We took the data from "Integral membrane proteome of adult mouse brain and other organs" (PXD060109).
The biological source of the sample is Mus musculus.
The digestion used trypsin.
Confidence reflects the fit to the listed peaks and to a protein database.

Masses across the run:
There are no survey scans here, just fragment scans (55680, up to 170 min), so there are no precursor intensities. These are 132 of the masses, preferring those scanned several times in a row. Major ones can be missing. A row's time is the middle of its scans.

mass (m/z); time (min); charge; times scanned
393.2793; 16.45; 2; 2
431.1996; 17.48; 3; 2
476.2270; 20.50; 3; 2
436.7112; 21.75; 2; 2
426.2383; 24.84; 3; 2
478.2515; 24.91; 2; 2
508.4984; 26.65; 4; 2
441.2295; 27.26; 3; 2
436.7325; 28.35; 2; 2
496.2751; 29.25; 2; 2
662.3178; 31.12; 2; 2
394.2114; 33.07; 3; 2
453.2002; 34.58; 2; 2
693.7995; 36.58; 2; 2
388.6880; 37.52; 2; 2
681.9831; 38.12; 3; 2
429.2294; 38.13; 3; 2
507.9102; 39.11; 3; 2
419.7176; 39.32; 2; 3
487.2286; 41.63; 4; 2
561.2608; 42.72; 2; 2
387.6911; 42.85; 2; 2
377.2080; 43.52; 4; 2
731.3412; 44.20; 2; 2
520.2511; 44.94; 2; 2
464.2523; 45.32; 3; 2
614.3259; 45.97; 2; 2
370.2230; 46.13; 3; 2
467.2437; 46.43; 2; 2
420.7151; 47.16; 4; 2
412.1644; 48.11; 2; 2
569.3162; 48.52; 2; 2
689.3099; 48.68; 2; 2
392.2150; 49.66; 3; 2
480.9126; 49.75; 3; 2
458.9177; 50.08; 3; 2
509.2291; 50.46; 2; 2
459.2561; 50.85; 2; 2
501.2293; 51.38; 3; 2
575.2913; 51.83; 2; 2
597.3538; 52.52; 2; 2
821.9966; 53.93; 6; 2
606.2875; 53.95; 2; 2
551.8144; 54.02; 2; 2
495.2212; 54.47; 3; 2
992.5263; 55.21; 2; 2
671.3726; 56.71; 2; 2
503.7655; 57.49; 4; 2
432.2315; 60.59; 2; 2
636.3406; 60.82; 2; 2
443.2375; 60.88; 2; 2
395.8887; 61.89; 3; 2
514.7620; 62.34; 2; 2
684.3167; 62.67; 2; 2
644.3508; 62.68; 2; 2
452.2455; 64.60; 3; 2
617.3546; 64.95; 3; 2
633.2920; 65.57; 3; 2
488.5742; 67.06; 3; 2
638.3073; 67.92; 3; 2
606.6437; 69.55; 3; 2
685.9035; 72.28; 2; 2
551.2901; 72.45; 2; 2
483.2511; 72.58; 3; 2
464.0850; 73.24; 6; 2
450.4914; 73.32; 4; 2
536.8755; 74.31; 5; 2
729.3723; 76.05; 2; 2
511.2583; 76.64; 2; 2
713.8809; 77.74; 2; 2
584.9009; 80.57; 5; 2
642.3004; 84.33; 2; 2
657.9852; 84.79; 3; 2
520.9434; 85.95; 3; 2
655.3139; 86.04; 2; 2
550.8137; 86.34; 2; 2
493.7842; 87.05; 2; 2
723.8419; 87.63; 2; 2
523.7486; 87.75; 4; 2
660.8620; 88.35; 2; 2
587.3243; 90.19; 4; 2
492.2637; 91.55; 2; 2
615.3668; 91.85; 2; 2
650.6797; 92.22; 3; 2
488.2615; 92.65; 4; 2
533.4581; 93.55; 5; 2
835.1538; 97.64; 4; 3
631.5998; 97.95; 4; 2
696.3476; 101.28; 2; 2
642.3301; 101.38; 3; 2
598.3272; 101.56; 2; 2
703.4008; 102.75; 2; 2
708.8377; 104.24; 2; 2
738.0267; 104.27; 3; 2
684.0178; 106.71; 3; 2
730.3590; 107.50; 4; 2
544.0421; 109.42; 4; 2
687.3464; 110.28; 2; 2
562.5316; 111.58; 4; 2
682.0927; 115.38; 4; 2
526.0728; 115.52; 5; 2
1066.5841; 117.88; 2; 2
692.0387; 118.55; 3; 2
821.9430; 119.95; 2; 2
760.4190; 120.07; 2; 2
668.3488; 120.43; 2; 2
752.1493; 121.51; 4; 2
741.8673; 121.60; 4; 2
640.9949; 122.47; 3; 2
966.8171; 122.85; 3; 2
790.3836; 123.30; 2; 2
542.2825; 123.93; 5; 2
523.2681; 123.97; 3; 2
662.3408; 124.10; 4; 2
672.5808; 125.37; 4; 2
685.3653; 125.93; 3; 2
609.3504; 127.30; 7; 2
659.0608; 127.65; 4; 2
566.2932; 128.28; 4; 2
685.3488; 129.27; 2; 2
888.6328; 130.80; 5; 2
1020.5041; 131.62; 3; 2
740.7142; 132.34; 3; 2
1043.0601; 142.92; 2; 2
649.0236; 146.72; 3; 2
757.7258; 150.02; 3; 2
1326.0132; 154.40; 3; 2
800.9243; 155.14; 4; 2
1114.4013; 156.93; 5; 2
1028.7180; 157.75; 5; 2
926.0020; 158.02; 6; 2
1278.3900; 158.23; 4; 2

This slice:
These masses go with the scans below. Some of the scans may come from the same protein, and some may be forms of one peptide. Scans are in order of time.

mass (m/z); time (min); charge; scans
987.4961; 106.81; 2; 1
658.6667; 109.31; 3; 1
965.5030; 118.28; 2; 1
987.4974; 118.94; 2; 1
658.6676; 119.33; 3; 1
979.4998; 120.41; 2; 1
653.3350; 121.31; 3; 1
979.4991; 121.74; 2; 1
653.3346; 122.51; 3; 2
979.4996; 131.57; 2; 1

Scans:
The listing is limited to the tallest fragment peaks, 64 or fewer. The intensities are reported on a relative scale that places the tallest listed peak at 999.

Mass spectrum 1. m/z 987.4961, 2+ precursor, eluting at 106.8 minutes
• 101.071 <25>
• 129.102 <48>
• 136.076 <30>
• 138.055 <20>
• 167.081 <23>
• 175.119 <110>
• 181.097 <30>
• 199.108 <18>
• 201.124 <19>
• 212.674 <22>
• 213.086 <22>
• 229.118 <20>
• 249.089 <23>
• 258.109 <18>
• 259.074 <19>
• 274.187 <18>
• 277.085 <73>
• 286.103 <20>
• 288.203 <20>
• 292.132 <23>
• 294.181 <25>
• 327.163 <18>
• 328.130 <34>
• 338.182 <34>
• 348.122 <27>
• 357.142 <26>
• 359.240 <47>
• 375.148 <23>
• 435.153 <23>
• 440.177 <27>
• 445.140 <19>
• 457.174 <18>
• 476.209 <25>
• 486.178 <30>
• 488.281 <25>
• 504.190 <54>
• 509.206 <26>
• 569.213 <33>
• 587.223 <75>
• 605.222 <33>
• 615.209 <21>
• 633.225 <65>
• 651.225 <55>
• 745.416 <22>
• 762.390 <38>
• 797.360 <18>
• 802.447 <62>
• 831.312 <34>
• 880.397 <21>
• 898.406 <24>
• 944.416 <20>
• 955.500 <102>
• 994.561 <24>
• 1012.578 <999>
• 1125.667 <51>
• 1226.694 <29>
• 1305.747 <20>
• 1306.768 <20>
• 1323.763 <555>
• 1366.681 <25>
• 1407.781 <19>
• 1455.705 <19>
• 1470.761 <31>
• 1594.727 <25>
Peptide: (fo)-TSSAEM(ox)PTIPLGSAVEAIR
Conf.: weak
Competing matches: TS(fo)SAEM(ox)PTIPLGSAVEAIR - very weak; TSS(fo)AEM(ox)PTIPLGSAVEAIR - very weak; T(fo)SSAEM(ox)PTIPLGSAVEAIR - very weak
Positional isomers that this scan does not fully resolve.
Protein: MICOS complex subunit Mic60 (Immt, Q8CAQ8)
Matched peaks (top candidate): 175.119: y1+ | 288.203: y2+ | 359.240: y3+ | 488.281: y4+ | 745.416: y7+ | 802.447: y8+ | 1012.578: y10+ | 1125.667: y11+ | 1226.694: y12+ | 1323.763: y13+ | 375.148: b4+ | 504.190: b5+ | 651.225: b6+ | 994.561: y10-H2O+ | 1305.747: y13-H2O+ | 286.103: b3-H2O+ | 357.142: b4-H2O+ | 486.178: b5-H2O+ | 633.225: b6-H2O+ | 831.312: b8-H2O+ | 944.416: b9-H2O+ | 955.500: parent-CH4SO++ | 181.097: int PT-H2O | 199.108: int PT | 201.124: int VE-CO | 229.118: int VE | 249.089: int EM(ox)-CO | 259.074: int EM(ox)-H2O | 277.085: int EM(ox) | 348.122: int AEM(ox) | 435.153: int SAEM(ox)

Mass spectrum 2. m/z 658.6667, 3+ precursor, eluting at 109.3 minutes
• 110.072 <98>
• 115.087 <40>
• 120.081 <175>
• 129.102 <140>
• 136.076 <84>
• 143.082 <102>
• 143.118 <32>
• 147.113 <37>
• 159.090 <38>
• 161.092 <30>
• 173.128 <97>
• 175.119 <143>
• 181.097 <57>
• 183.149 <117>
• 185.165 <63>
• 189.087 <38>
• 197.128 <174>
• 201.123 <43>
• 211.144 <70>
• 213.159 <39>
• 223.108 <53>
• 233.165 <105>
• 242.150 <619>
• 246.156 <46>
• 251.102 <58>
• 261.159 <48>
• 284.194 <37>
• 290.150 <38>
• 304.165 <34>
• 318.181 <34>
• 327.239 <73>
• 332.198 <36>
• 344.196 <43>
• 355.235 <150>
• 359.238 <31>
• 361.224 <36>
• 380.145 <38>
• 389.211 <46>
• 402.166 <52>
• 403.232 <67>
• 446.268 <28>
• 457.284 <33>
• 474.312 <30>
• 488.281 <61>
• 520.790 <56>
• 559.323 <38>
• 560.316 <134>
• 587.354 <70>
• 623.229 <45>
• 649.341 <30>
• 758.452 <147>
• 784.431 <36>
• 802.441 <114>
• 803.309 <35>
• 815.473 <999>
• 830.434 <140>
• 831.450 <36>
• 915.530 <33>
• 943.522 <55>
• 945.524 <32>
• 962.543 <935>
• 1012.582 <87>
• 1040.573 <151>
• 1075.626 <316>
Peptide: TSSAEM(ox)PTIPLGS(fo)AVEAIR
Conf.: very weak
Competing matches: nothing close
Protein: MICOS complex subunit Mic60 (Immt, Q8CAQ8), if the peptide is right
Matched peaks: 175.119: y1+ | 359.238: y3+ | 488.281: y4+ | 587.354: y5+ | 830.434: y8+ | 943.522: y9+ | 1040.573: y10+ | 520.790: y10++ | 189.087: b2+ | 623.229: b6+ | 161.092: a2+

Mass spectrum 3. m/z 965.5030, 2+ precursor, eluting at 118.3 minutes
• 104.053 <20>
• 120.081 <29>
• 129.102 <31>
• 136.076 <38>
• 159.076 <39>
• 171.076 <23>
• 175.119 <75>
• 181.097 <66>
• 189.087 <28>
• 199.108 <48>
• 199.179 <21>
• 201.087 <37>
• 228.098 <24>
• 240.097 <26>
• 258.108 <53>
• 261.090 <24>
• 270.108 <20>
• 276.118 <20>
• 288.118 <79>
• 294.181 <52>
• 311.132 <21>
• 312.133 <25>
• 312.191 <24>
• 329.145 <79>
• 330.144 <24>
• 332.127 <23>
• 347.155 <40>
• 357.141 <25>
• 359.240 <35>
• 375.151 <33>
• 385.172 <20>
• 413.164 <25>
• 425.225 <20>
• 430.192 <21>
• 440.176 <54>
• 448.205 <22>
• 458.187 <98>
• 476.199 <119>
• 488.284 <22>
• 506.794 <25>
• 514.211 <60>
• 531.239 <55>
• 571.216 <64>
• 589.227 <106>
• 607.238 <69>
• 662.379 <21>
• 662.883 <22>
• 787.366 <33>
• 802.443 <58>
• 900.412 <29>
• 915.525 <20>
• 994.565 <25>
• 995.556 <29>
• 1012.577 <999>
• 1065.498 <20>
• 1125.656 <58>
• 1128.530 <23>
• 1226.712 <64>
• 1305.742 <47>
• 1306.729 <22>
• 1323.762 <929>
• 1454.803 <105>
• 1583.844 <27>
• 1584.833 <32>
Peptide: TSSAEMPTIPLGSAVEAIR
Conf.: very strong
Competing matches: nothing close
Protein: MICOS complex subunit Mic60 (Immt, Q8CAQ8)
Matched peaks: 175.119: y1+ | 359.240: y3+ | 488.284: y4+ | 802.443: y8+ | 915.525: y9+ | 1012.577: y10+ | 506.794: y10++ | 1125.656: y11+ | 1226.712: y12+ | 1323.762: y13+ | 662.379: y13++ | 1454.803: y14+ | 1583.844: y15+ | 189.087: b2+ | 276.118: b3+ | 347.155: b4+ | 476.199: b5+ | 607.238: b6+ | 994.565: y10-H2O+ | 995.556: y10-NH3+ | 1305.742: y13-H2O+ | 1306.729: y13-NH3+ | 171.076: b2-H2O+ | 258.108: b3-H2O+ | 329.145: b4-H2O+ | 458.187: b5-H2O+ | 589.227: b6-H2O+ | 900.412: b9-H2O+ | 448.205: a5+ | 159.076: int SA | 181.097: int PT-H2O | 199.108: int PT | 201.087: int AE | 261.090: int EM | 270.108: int SAE-H2O | 288.118: int SAE | 294.181: int PTI-H2O | 312.191: int PTI | 332.127: int AEM | 375.151: int SSAE | 104.053: imm(M) | 662.883: y13++ isotope

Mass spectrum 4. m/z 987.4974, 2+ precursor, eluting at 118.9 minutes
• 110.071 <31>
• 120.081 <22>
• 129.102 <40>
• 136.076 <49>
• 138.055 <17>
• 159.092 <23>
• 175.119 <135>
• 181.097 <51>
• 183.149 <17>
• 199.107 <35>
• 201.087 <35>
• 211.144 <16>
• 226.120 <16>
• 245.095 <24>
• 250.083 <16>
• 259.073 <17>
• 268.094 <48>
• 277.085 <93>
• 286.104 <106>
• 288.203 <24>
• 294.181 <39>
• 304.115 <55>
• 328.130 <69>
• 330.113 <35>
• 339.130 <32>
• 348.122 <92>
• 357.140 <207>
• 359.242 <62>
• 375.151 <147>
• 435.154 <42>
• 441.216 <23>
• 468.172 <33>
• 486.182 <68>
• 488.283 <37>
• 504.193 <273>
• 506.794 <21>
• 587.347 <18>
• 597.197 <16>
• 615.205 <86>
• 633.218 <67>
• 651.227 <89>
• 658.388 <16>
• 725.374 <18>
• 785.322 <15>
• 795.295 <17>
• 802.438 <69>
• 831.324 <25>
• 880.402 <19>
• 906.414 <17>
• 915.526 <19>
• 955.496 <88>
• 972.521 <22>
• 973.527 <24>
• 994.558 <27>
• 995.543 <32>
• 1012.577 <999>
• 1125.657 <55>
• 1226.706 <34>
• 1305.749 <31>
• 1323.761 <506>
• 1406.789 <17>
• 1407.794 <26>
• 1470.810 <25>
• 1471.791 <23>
Against scan 3, the neutral mass is about 43.99 Da heavier. Recurring here: that scan's y4+, y8+, y9+, y10+, y10++, y11+, y12+ and y13+. Moved by the same mass: scan 3's b6+ to 651.227.
Peptide: (fo)-TSSAEM(ox)PTIPLGSAVEAIR
Conf.: moderate
Competing matches: TS(fo)SAEM(ox)PTIPLGSAVEAIR - very weak; TSS(fo)AEM(ox)PTIPLGSAVEAIR - very weak; T(fo)SSAEM(ox)PTIPLGSAVEAIR - very weak
Positional isomers that this scan does not fully resolve.
Protein: MICOS complex subunit Mic60 (Immt, Q8CAQ8)
Matched peaks (top candidate): 175.119: y1+ | 288.203: y2+ | 359.242: y3+ | 488.283: y4+ | 587.347: y5+ | 658.388: y6+ | 802.438: y8+ | 915.526: y9+ | 1012.577: y10+ | 506.794: y10++ | 1125.657: y11+ | 1226.706: y12+ | 1323.761: y13+ | 1470.810: y14+ | 304.115: b3+ | 375.151: b4+ | 504.193: b5+ | 651.227: b6+ | 994.558: y10-H2O+ | 995.543: y10-NH3+ | 1305.749: y13-H2O+ | 286.104: b3-H2O+ | 357.140: b4-H2O+ | 486.182: b5-H2O+ | 633.218: b6-H2O+ | 831.324: b8-H2O+ | 955.496: parent-CH4SO++ | 181.097: int PT-H2O | 183.149: int IP-CO | 199.107: int PT | 201.087: int AE | 211.144: int IP | 245.095: int M(ox)P | 259.073: int EM(ox)-H2O | 277.085: int EM(ox) | 330.113: int AEM(ox)-H2O | 348.122: int AEM(ox) | 435.154: int SAEM(ox)

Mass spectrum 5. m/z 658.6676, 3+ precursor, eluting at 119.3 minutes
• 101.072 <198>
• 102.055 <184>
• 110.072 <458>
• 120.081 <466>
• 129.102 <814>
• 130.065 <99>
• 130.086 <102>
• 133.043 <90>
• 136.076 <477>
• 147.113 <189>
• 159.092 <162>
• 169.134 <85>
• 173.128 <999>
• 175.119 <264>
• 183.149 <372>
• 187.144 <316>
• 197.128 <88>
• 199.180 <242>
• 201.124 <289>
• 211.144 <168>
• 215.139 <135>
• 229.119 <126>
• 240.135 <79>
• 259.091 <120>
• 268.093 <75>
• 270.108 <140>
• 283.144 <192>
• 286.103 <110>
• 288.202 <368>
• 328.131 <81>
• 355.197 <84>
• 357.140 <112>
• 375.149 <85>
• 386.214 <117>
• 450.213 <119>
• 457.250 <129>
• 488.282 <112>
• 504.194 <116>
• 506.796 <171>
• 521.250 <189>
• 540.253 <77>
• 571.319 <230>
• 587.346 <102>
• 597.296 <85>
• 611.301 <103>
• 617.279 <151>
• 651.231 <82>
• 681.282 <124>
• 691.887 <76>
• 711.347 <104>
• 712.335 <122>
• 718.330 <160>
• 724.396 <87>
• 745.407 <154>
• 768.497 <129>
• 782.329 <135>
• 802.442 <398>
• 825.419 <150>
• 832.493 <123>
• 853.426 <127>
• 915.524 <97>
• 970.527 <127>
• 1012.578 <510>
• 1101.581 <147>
Peptide: (fo)-TSSAEM(ox)PTIPLGSAVEAIR
Conf.: weak
Competing matches: TSS(fo)AEM(ox)PTIPLGSAVEAIR - very weak; TS(fo)SAEM(ox)PTIPLGSAVEAIR - very weak; T(fo)SSAEM(ox)PTIPLGSAVEAIR - very weak
Positional isomers that this scan does not fully resolve.
Protein: MICOS complex subunit Mic60 (Immt, Q8CAQ8)
Matched peaks (top candidate): 175.119: y1+ | 288.202: y2+ | 488.282: y4+ | 587.346: y5+ | 745.407: y7+ | 802.442: y8+ | 915.524: y9+ | 1012.578: y10+ | 506.796: y10++ | 375.149: b4+ | 504.194: b5+ | 651.231: b6+ | 286.103: b3-H2O+ | 357.140: b4-H2O+ | 102.055: a1+ | 355.197: int PLGS

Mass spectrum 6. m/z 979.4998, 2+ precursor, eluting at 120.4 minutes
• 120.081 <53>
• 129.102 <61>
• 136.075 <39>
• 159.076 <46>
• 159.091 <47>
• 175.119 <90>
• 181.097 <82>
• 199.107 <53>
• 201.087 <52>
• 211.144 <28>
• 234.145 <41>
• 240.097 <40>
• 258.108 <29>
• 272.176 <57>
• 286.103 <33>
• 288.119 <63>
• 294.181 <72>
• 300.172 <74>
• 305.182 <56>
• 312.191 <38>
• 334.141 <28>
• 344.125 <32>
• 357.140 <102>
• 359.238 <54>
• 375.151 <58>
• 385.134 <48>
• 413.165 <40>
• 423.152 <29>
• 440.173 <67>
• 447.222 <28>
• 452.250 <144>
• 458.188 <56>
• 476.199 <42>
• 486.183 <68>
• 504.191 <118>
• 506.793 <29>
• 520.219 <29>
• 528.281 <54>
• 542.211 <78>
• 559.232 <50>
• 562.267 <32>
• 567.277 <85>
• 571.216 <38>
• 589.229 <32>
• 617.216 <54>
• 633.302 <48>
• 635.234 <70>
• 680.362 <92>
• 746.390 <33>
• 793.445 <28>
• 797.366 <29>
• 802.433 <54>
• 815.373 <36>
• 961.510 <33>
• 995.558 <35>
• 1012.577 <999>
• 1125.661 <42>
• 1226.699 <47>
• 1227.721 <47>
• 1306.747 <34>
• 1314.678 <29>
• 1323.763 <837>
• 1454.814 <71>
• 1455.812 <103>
Peptide: (fo)-TSSAEMPTIPLGSAVEAIR
Conf.: very weak
Competing matches: TS(fo)SAEMPTIPLGSAVEAIR - very weak; TSS(fo)AEMPTIPLGSAVEAIR - very weak; T(fo)SSAEMPTIPLGSAVEAIR - very weak
Positional isomers that this scan does not fully resolve.
Protein: MICOS complex subunit Mic60 (Immt, Q8CAQ8)
Matched peaks (top candidate): 175.119: y1+ | 359.238: y3+ | 802.433: y8+ | 1012.577: y10+ | 506.793: y10++ | 1125.661: y11+ | 1226.699: y12+ | 1323.763: y13+ | 1454.814: y14+ | 375.151: b4+ | 504.191: b5+ | 635.234: b6+ | 995.558: y10-NH3+ | 1306.747: y13-NH3+ | 286.103: b3-H2O+ | 357.140: b4-H2O+ | 486.183: b5-H2O+ | 617.216: b6-H2O+ | 476.199: a5+ | 159.076: int SA | 181.097: int PT-H2O | 199.107: int PT | 201.087: int AE | 211.144: int IP | 288.119: int SAE | 294.181: int PTI-H2O | 312.191: int PTI | 1455.812: y14+ isotope

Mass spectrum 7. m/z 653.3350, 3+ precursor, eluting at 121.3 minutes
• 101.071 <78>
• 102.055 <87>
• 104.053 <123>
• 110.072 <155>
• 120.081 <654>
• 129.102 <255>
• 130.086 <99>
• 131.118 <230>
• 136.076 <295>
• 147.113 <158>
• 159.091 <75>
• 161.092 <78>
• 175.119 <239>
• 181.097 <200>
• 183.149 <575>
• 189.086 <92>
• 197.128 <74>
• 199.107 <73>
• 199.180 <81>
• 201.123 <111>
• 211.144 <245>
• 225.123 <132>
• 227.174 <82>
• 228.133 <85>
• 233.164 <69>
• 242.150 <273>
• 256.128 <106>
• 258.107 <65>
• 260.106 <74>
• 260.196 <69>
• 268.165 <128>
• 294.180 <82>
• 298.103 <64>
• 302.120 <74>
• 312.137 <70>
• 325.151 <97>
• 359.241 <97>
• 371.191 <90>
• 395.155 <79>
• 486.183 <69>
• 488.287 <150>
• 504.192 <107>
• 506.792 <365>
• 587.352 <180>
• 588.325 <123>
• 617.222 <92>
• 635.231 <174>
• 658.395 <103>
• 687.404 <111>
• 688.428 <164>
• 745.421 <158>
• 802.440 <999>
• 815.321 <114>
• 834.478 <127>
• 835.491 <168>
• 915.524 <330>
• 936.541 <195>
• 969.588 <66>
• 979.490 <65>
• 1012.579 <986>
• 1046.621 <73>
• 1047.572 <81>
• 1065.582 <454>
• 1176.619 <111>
Against scan 3, this peptide measures about 27.99 Da heavier. Recurring here: that scan's b2+, y1+, y3+, y4+, y8+, y9+, y10+ and y10++. Moved by the same mass: scan 3's b5+ to 504.192, b6+ to 635.231.
Peptide: TSS(fo)AEMPTIPLGSAVEAIR
Conf.: weak
Competing matches: TS(fo)SAEMPTIPLGSAVEAIR - very weak
Positional isomers that this scan does not fully resolve.
Protein: MICOS complex subunit Mic60 (Immt, Q8CAQ8), if the peptide is right
Matched peaks (top candidate): 175.119: y1+ | 359.241: y3+ | 488.287: y4+ | 587.352: y5+ | 294.180: y5++ | 658.395: y6+ | 745.421: y7+ | 802.440: y8+ | 915.524: y9+ | 1012.579: y10+ | 506.792: y10++ | 189.086: b2+ | 504.192: b5+ | 635.231: b6+ | 486.183: b5-H2O+ | 617.222: b6-H2O+ | 815.321: b8-H2O+ | 161.092: a2+ | 181.097: int PT-H2O | 183.149: int IP-CO | 199.107: int PT | 211.144: int IP | 268.165: int PLG | 371.191: int AVEA | 102.055: imm(E) | 104.053: imm(M)

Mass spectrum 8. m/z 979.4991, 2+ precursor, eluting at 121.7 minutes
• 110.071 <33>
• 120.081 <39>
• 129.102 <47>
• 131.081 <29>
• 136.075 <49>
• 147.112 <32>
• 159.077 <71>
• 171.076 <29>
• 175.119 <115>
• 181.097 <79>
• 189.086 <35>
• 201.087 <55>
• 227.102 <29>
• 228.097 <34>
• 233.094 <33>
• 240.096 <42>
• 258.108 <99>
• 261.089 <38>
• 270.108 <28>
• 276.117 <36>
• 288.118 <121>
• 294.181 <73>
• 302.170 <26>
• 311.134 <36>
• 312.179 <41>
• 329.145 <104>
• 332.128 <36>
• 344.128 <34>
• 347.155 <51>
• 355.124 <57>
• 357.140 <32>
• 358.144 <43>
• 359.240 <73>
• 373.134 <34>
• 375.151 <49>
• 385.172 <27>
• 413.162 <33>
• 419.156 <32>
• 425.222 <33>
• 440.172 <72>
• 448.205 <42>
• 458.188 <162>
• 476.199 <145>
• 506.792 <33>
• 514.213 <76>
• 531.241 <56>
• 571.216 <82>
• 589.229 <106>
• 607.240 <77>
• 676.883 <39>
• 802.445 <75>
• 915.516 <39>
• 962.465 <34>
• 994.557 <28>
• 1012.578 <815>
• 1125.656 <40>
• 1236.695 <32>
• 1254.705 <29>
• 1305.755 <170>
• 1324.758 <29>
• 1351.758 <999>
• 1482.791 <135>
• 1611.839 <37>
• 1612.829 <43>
Relative to scan 3, this peptide measures about 27.99 Da heavier. Recurring here: scan 3's b6+, y1+, y3+, y8+, y9+, y10+, y10++ and y11+. Shifted by that mass: that scan's y12+ to 1254.705, y13+ to 1351.758, y14+ to 1482.791, y15+ to 1611.839.
Peptide: TSSAEMPT(fo)IPLGSAVEAIR
Conf.: strong
Competing matches: nothing close
Protein: MICOS complex subunit Mic60 (Immt, Q8CAQ8)
Matched peaks: 175.119: y1+ | 359.240: y3+ | 802.445: y8+ | 915.516: y9+ | 1012.578: y10+ | 506.792: y10++ | 1125.656: y11+ | 1254.705: y12+ | 1351.758: y13+ | 1482.791: y14+ | 1611.839: y15+ | 189.086: b2+ | 276.117: b3+ | 347.155: b4+ | 476.199: b5+ | 607.240: b6+ | 994.557: y10-H2O+ | 1236.695: y12-H2O+ | 171.076: b2-H2O+ | 258.108: b3-H2O+ | 329.145: b4-H2O+ | 458.188: b5-H2O+ | 589.229: b6-H2O+ | 448.205: a5+ | 131.081: int SA-CO | 159.077: int SA | 201.087: int AE | 227.102: int PT(fo) | 233.094: int EM-CO | 261.089: int EM | 270.108: int SAE-H2O | 288.118: int SAE | 332.128: int AEM | 358.144: int EMP | 375.151: int SSAE | 419.156: int SAEM | 1612.829: y15+ isotope

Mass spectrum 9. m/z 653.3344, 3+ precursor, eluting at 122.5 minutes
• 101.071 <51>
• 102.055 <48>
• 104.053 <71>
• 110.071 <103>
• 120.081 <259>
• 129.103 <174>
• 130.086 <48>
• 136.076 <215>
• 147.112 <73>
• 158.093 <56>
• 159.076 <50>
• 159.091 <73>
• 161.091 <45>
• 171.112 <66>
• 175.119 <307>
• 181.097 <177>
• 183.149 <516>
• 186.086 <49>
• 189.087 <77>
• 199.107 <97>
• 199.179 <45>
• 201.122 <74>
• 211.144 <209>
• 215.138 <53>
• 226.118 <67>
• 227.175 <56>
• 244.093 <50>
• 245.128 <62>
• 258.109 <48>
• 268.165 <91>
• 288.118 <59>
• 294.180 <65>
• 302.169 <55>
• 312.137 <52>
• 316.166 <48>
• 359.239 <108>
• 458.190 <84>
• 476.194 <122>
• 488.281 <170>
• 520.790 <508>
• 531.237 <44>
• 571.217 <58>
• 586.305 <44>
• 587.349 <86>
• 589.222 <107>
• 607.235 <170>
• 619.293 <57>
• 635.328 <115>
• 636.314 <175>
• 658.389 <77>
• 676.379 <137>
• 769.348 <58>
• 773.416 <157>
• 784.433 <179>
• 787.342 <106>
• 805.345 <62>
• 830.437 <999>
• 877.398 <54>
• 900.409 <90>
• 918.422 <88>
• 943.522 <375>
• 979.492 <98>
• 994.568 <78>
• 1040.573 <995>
Same neutral mass as scan 8, in a different charge state. A modification may sit on another residue here, which would move the fragments between the two sites. Recurring here: that scan's b2+, b5+, b6+, y1+ and y3+.
Peptide: TSSAEMPTIPLGS(fo)AVEAIR
Conf.: strong
Competing matches: nothing close
Protein: MICOS complex subunit Mic60 (Immt, Q8CAQ8)
Matched peaks: 175.119: y1+ | 359.239: y3+ | 488.281: y4+ | 587.349: y5+ | 294.180: y5++ | 658.389: y6+ | 773.416: y7+ | 830.437: y8+ | 943.522: y9+ | 1040.573: y10+ | 520.790: y10++ | 676.379: y13++ | 189.087: b2+ | 476.194: b5+ | 607.235: b6+ | 805.345: b8+ | 918.422: b9+ | 158.093: y1-NH3+ | 258.109: b3-H2O+ | 458.190: b5-H2O+ | 589.222: b6-H2O+ | 900.409: b9-H2O+ | 161.091: a2+ | 979.492: parent++ | 159.076: int SA | 171.112: int LG | 181.097: int PT-H2O | 183.149: int IP-CO | 199.107: int PT | 211.144: int IP | 215.138: int TI | 244.093: int GS(fo)A | 268.165: int PLG | 288.118: int SAE | 102.055: imm(E) | 104.053: imm(M)

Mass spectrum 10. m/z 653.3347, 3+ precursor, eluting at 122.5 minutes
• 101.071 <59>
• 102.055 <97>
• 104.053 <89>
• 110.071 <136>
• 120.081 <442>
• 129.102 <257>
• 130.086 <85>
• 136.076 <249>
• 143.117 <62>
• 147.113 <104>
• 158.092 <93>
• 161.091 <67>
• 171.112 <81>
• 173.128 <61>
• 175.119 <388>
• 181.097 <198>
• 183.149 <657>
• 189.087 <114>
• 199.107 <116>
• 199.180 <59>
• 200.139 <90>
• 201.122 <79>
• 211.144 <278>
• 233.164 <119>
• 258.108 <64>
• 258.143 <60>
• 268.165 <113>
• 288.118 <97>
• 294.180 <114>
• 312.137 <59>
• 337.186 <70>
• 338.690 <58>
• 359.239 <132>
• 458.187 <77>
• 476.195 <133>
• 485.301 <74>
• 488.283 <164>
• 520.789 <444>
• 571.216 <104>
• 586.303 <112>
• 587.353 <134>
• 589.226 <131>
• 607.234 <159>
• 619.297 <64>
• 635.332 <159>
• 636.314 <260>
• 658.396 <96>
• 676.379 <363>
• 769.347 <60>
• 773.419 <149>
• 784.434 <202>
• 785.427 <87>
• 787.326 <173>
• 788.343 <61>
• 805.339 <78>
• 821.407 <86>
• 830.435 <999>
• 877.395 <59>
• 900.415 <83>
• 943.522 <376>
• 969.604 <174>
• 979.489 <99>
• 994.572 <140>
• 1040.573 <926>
The same precursor as scan 9 and at about the same time. Recurring here: scan 9's y5++, y6+, y7+, y8+, y9+, y10+, y10++ and y13++.
Peptide: TSSAEMPTIPLGS(fo)AVEAIR
Conf.: strong
Competing matches: nothing close
Protein: MICOS complex subunit Mic60 (Immt, Q8CAQ8)
Matched peaks: 175.119: y1+ | 359.239: y3+ | 488.283: y4+ | 587.353: y5+ | 294.180: y5++ | 658.396: y6+ | 773.419: y7+ | 830.435: y8+ | 943.522: y9+ | 1040.573: y10+ | 520.789: y10++ | 676.379: y13++ | 189.087: b2+ | 476.195: b5+ | 607.234: b6+ | 805.339: b8+ | 158.092: y1-NH3+ | 258.108: b3-H2O+ | 458.187: b5-H2O+ | 589.226: b6-H2O+ | 787.326: b8-H2O+ | 900.415: b9-H2O+ | 161.091: a2+ | 143.117: int LG-CO | 171.112: int LG | 181.097: int PT-H2O | 183.149: int IP-CO | 199.107: int PT | 211.144: int IP | 268.165: int PLG | 288.118: int SAE | 102.055: imm(E) | 104.053: imm(M)

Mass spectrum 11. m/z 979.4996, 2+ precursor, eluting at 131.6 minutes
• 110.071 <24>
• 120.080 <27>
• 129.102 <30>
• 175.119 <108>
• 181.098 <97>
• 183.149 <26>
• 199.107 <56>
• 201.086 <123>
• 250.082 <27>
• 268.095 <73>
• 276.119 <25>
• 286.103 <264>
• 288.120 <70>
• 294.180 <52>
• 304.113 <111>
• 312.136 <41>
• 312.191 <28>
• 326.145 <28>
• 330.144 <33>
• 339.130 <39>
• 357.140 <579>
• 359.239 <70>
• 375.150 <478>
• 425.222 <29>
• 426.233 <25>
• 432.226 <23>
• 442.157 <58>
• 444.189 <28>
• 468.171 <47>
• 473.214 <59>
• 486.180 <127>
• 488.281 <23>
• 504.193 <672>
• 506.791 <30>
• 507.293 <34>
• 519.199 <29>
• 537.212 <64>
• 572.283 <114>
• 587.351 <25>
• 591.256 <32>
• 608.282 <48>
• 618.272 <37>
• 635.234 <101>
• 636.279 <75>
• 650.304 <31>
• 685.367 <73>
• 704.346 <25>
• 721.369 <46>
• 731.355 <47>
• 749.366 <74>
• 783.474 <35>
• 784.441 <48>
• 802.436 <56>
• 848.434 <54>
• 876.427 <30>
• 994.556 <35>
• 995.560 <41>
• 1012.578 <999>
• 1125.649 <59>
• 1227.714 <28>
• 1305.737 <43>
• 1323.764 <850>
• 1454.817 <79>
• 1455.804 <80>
The same precursor as scan 8, but 10 min later. A modification may sit on another residue here, which would move the fragments between the two sites. Shared peaks include scan 8's y1+, y3+, y8+, y10+, y10++ and y11+.
Peptide: (fo)-TSSAEMPTIPLGSAVEAIR
Conf.: strong
Competing matches: nothing close
Protein: MICOS complex subunit Mic60 (Immt, Q8CAQ8)
Matched peaks: 175.119: y1+ | 359.239: y3+ | 488.281: y4+ | 587.351: y5+ | 802.436: y8+ | 1012.578: y10+ | 506.791: y10++ | 1125.649: y11+ | 1323.764: y13+ | 1454.817: y14+ | 304.113: b3+ | 375.150: b4+ | 504.193: b5+ | 635.234: b6+ | 994.556: y10-H2O+ | 995.560: y10-NH3+ | 1305.737: y13-H2O+ | 286.103: b3-H2O+ | 357.140: b4-H2O+ | 486.180: b5-H2O+ | 276.119: a3+ | 181.098: int PT-H2O | 199.107: int PT | 201.086: int AE | 288.120: int SAE | 294.180: int PTI-H2O | 312.191: int PTI | 426.233: int PLGSA | 507.293: y10++ isotope

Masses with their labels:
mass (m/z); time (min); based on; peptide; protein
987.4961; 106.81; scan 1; (fo)-TSSAEM(ox)PTIPLGSAVEAIR (site uncertain); Immt
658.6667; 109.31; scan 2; TSSAEM(ox)PTIPLGS(fo)AVEAIR (only a guess); Immt, if the peptide is right
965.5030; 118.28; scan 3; TSSAEMPTIPLGSAVEAIR; Immt
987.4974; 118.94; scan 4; (fo)-TSSAEM(ox)PTIPLGSAVEAIR (site uncertain); Immt
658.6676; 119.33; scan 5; (fo)-TSSAEM(ox)PTIPLGSAVEAIR (site uncertain); Immt
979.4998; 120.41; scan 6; (fo)-TSSAEMPTIPLGSAVEAIR (site uncertain); Immt
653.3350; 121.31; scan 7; TSS(fo)AEMPTIPLGSAVEAIR (uncertain); Immt, if the peptide is right
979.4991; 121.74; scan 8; TSSAEMPT(fo)IPLGSAVEAIR; Immt
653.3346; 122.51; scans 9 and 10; TSSAEMPTIPLGS(fo)AVEAIR; Immt
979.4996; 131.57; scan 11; (fo)-TSSAEMPTIPLGSAVEAIR; Immt